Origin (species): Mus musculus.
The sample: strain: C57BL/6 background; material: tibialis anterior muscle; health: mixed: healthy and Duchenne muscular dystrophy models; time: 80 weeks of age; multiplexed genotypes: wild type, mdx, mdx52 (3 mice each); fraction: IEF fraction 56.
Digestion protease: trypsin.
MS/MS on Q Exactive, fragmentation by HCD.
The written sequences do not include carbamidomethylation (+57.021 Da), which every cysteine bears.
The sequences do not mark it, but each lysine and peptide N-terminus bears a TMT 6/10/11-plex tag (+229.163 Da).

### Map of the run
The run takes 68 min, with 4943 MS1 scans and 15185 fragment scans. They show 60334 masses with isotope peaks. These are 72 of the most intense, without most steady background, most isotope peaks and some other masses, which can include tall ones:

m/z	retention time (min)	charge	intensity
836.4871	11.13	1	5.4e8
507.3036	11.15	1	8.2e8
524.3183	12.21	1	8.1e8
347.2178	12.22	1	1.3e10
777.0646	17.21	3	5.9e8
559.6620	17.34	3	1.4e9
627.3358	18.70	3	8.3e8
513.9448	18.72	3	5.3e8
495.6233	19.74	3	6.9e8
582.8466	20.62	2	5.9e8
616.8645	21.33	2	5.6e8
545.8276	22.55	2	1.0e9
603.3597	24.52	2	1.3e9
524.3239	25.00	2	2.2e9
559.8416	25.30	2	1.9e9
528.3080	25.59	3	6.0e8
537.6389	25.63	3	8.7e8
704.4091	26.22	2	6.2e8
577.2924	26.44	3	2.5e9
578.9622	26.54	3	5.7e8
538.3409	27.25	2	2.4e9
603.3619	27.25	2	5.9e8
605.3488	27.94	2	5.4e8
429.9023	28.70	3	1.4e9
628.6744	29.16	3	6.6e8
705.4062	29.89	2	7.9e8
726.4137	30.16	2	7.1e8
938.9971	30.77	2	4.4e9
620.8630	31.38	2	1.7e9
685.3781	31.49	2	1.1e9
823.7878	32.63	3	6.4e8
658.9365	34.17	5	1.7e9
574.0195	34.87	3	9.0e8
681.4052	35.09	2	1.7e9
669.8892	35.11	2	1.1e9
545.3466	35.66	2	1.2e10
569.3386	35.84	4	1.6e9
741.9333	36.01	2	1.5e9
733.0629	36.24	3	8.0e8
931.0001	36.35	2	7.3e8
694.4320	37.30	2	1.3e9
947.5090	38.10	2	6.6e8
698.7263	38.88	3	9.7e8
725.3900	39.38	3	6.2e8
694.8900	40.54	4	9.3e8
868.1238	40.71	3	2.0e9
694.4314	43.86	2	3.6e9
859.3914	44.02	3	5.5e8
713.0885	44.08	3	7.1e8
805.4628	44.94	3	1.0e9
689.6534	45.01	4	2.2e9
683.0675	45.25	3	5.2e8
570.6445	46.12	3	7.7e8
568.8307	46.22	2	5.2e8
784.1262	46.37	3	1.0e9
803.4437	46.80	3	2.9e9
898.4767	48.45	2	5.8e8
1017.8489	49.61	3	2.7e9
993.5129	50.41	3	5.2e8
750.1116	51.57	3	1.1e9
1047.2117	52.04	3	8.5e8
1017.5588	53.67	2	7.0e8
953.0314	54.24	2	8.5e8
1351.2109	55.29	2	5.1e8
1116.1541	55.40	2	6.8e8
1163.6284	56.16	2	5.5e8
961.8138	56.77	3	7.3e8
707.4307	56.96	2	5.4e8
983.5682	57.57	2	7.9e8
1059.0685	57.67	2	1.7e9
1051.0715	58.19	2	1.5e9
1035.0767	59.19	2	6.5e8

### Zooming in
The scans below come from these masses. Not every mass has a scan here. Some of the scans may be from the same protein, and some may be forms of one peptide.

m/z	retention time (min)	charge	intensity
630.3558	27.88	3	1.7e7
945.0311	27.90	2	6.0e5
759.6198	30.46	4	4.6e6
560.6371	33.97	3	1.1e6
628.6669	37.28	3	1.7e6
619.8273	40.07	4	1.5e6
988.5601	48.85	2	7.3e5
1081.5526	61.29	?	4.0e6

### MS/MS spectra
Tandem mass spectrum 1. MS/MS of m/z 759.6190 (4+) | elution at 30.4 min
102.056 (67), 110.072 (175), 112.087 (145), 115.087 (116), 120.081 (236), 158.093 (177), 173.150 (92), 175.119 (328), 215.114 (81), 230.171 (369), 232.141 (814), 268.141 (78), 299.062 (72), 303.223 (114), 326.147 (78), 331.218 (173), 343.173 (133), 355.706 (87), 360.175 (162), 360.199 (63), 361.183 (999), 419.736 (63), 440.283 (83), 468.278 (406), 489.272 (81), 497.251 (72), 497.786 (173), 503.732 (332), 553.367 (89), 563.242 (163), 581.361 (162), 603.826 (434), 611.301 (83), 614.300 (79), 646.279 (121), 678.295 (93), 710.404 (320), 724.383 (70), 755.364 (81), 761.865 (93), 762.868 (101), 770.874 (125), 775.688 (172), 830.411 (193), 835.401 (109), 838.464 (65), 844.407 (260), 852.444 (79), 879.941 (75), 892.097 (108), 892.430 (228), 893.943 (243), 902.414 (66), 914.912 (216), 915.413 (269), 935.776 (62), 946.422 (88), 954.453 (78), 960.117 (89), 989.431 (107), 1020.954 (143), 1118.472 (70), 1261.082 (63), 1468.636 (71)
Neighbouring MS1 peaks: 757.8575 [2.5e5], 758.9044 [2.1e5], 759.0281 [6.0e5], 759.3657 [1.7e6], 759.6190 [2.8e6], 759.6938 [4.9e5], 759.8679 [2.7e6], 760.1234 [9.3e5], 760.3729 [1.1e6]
Sequences that fit:
#1 THIEQRPDCSSFVIESAERSDEGR picked at isotope +1 (confidence 0.99)
Protein: Myosin-binding protein C, fast-type (Mybpc2, Q5XKE0)
Peak annotations: 102.056: imm. E | 110.072: imm. H | 112.087: imm. R-NH3 | 120.081: imm. F | 158.093: y(1)-NH3 | 175.119: y(1) | 215.114: y(2)-NH3 | 230.171: intact tag | 232.141: y(2) | 303.223: a(1) | 331.218: b(1) | 343.173: y(3)-H2O | 355.706: b(4)(2+) | 360.175: y(6)(2+) | 361.183: y(3) | 419.736: b(5)(2+) | 440.283: a(2) | 468.278: b(2) | 489.272: b(6)-NH3(2+) | 497.251: internal-QRPD | 497.786: b(6)(2+) | 503.732: y(9)(2+) | 553.367: a(3) | 563.242: y(5) | 581.361: b(3) | 603.826: b(8)(2+) | 710.404: b(4) | 761.865: b(11)-H2O(2+) | 770.874: b(11)(2+) | 775.688: y(20)(3+) | 835.401: b(12)-H2O(2+) | 838.464: b(5) | 844.407: b(12)(2+) | 892.097: b(21)(3+) | 892.430: b(21)(3+) M+1 | 893.943: b(13)(2+) | 914.912: y(16)(2+) | 915.413: y(16)(2+) M+1 | 989.431: y(9)-NH3 | 1020.954: y(18)(2+) | 1118.472: y(10)-NH3

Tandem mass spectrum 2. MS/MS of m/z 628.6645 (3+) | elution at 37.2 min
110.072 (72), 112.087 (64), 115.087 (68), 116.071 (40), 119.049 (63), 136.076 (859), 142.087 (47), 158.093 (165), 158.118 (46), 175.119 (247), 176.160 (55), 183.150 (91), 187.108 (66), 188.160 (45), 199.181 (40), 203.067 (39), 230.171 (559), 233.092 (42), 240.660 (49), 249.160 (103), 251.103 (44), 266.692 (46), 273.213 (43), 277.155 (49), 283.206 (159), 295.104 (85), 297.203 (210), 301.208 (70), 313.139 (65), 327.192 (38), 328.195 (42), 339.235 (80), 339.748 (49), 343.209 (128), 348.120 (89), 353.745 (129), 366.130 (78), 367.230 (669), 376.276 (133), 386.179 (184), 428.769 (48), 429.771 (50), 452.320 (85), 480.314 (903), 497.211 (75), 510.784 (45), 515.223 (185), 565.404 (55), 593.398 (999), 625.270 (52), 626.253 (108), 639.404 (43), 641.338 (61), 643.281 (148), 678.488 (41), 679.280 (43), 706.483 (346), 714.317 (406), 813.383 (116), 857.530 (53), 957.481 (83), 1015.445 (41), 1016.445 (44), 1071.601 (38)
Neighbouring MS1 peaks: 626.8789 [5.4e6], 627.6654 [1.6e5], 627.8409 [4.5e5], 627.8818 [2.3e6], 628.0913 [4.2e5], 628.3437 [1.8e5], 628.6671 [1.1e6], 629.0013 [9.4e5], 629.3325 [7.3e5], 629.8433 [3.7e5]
Sequences that fit:
#1 HILIYSDVAQED[Dehydrated]GGR (confidence 0.85)
Protein: Myosin-binding protein C, fast-type (Mybpc2, Q5XKE0)
Peak annotations: 110.072: imm. H | 112.087: imm. R-NH3 | 136.076: imm. Y | 158.093: y(1)-NH3 | 175.119: y(1) | 203.067: internal-SD | 230.171: intact tag | 233.092: internal-YS-H2O | 240.660: b(2)(2+) | 249.160: internal-IY-CO | 251.103: internal-YS | 277.155: internal-IY | 297.203: b(3)(2+) | 313.139: y(6)-H2O(2+) | 339.235: a(1) | 348.120: internal-YSD-H2O | 353.745: b(4)(2+) | 366.130: internal-YSD | 367.230: b(1) | 386.179: y(4) | 452.320: a(2) | 480.314: b(2) | 497.211: y(5)-H2O | 515.223: y(5) | 565.404: a(3) | 593.398: b(3) | 625.270: y(6)-H2O | 626.253: y(6)-NH3 | 643.281: y(6) | 678.488: a(4) | 706.483: b(4) | 714.317: y(7) | 813.383: y(8) | 1015.445: y(10) | 1016.445: y(10) M+1 | 1071.601: b(7)

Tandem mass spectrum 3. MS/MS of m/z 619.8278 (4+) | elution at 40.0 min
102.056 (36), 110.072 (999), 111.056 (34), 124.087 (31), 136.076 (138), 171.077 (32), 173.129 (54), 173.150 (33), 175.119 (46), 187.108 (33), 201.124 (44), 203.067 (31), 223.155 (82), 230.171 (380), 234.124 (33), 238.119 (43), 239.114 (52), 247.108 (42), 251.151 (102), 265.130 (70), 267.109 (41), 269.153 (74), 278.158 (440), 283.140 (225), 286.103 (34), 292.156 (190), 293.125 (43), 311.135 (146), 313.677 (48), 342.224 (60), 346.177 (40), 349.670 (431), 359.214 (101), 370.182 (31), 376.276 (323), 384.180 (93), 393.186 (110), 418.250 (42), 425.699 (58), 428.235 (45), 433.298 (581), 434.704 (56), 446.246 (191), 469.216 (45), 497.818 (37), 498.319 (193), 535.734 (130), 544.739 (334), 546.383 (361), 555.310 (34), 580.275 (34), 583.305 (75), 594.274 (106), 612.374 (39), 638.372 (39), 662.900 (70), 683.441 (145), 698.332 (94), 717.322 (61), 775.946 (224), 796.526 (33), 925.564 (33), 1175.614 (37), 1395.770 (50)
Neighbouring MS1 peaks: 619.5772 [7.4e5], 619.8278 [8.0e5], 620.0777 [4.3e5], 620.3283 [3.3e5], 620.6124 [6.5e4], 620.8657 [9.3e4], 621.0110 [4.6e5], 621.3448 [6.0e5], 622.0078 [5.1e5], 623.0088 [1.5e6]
Sequences that fit:
#1 ESHDSTSN[Deamidated]VYTVELHIGK picked at isotope +1 (confidence 0.90)
Protein: Myosin-binding protein C, fast-type (Mybpc2, Q5XKE0)
Peak annotations: 102.056: imm. E | 110.072: imm. H | 136.076: imm. Y | 173.129: internal-TV-CO | 201.124: internal-TV | 203.067: internal-DS | 223.155: internal-LH-CO | 230.171: intact tag | 251.151: internal-LH | 292.156: b(3)(2+) | 342.224: y(4)(2+) | 349.670: b(4)(2+) | 359.214: b(1) | 376.276: y(1) | 384.180: b(5)-H2O(2+) | 393.186: b(5)(2+) | 418.250: a(2) | 428.235: b(2)-H2O | 433.298: y(2) | 434.704: b(6)-H2O(2+) | 446.246: b(2) | 535.734: b(8)-H2O(2+) | 544.739: b(8)(2+) | 546.383: y(3) | 555.310: a(3) | 583.305: b(3) | 594.274: b(9)(2+) | 683.441: y(4) | 698.332: b(4) | 717.322: b(11)-H2O(2+) | 796.526: y(5) | 925.564: y(6)

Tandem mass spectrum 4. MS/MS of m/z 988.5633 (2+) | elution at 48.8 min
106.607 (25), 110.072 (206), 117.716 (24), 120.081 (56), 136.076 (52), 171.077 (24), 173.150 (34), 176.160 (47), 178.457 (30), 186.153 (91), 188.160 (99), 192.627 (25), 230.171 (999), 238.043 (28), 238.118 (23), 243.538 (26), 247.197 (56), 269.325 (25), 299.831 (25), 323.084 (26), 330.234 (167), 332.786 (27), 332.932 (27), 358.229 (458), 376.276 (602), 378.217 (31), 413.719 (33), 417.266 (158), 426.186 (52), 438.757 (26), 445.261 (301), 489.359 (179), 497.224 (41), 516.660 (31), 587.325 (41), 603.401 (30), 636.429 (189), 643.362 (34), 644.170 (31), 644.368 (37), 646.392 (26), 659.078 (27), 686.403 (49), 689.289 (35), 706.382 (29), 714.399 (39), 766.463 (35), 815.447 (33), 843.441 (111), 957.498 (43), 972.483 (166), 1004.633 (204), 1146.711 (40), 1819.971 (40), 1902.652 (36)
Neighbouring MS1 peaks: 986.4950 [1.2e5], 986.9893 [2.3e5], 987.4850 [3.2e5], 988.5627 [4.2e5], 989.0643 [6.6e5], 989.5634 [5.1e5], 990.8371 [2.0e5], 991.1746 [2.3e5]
Sequences that fit:
#1 QSPTAEEPTGIFLK (confidence 0.99)
Protein: Myosin-binding protein C, fast-type (Mybpc2, Q5XKE0)
Peak annotations: 120.081: imm. F | 230.171: intact tag | 330.234: a(1) | 358.229: b(1) | 376.276: y(1) | 417.266: a(2) | 445.261: b(2) | 489.359: y(2) | 636.429: y(3) | 643.362: b(4) | 686.403: a(5) | 714.399: b(5) | 815.447: a(6) | 843.441: b(6) | 972.483: b(7) | 1004.633: y(7)

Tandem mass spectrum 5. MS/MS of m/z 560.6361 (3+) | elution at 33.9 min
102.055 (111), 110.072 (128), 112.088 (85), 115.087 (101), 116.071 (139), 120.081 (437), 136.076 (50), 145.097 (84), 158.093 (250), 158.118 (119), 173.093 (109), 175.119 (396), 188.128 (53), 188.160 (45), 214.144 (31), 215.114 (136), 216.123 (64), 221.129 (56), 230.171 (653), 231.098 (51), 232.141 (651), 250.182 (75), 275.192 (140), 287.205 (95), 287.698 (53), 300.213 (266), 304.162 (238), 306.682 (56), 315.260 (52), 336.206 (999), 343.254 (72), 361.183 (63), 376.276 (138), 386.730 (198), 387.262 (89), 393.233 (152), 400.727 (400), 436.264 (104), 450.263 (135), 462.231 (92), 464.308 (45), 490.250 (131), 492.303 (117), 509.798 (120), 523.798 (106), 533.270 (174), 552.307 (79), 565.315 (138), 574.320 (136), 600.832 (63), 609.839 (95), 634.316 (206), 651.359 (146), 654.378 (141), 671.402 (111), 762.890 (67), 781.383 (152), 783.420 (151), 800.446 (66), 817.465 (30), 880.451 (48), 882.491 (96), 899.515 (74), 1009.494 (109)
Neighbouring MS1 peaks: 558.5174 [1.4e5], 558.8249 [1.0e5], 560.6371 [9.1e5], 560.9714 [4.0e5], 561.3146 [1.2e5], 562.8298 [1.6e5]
Sequences that fit:
#1 LRGDEVFTATEGR (confidence 0.99)
Protein: Myosin-binding protein C, fast-type (Mybpc2, Q5XKE0)
Peak annotations: 102.055: imm. E | 112.088: imm. R-NH3 | 120.081: imm. F | 145.097: internal-TA-CO | 158.093: y(1)-NH3 | 173.093: internal-TA | 175.119: y(1) | 215.114: y(2)-NH3 | 230.171: intact tag | 231.098: internal-TE | 232.141: y(2) | 250.182: b(2)(2+) | 315.260: a(1) | 336.206: b(4)(2+) | 343.254: b(1) | 361.183: y(3) | 400.727: b(5)(2+) | 450.263: b(6)(2+) | 462.231: y(4) | 523.798: b(7)(2+) | 533.270: y(5) | 565.315: b(8)-H2O(2+) | 574.320: b(8)(2+) | 600.832: b(9)-H2O(2+) | 609.839: b(9)(2+) | 634.316: y(6) | 651.359: b(10)-H2O(2+) | 654.378: b(4)-NH3 | 671.402: b(4) | 781.383: y(7) | 783.420: b(5)-NH3 | 800.446: b(5) | 880.451: y(8) | 882.491: b(6)-NH3 | 899.515: b(6) | 1009.494: y(9)

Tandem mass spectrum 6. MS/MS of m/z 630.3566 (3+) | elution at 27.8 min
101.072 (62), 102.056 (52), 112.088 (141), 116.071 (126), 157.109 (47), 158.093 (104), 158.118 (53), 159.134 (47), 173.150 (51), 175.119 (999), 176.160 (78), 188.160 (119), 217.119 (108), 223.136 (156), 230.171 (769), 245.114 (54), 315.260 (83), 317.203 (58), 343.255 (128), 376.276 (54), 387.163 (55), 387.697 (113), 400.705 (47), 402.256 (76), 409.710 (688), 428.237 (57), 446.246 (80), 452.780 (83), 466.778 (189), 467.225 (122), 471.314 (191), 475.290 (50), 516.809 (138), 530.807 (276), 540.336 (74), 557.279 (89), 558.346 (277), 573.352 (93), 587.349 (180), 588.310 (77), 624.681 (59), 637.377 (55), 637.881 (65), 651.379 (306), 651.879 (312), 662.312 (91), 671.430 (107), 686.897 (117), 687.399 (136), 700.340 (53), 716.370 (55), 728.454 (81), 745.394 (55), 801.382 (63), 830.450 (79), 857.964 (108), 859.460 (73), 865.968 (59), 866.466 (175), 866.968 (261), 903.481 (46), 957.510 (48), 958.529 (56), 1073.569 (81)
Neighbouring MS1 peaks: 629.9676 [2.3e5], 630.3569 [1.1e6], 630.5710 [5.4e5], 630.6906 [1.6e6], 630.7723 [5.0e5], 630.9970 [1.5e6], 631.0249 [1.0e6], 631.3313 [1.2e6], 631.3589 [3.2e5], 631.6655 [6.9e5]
Sequences that fit:
#1 SEKEQLQALNDR (confidence 0.99)
Protein: Neurofilament heavy polypeptide (Nefh, P19246)
Peak annotations: 101.072: imm. Q | 102.056: imm. E | 112.088: imm. R-NH3 | 157.109: y(1)-H2O | 158.093: y(1)-NH3 | 175.119: y(1) | 230.171: intact tag | 317.203: b(1) | 387.163: y(3)-NH3 | 402.256: b(3)(2+) | 428.237: b(2)-H2O | 446.246: b(2) | 466.778: b(4)(2+) | 530.807: b(5)(2+) | 587.349: b(6)(2+) | 588.310: y(5) | 624.681: p-NH3(3+) | 651.379: b(7)(2+) | 651.879: b(7)(2+) M+1 | 686.897: b(8)(2+) | 687.399: b(8)(2+) M+1 | 716.370: y(6) | 728.454: internal-KEQL | 957.510: y(8)

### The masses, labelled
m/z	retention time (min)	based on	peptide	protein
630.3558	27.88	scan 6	SEKEQLQALNDR	Nefh
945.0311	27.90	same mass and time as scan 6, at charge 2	SEKEQLQALNDR	Nefh
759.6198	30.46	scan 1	THIEQRPDCSSFVIESAERSDEGR picked at isotope +1	Mybpc2
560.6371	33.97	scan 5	LRGDEVFTATEGR	Mybpc2
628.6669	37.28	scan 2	HILIYSDVAQED[Dehydrated]GGR	Mybpc2
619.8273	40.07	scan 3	ESHDSTSN[Deamidated]VYTVELHIGK picked at isotope +1	Mybpc2
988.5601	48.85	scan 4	QSPTAEEPTGIFLK	Mybpc2
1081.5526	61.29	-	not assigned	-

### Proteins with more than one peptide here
- Scans 1, 2, 3, 4 and 5: 5 peptides of Myosin-binding protein C, fast-type (Mybpc2, Q5XKE0). These scans cover residues 39-52, 104-121, 399-413 and 574-610 of its 1136 residues.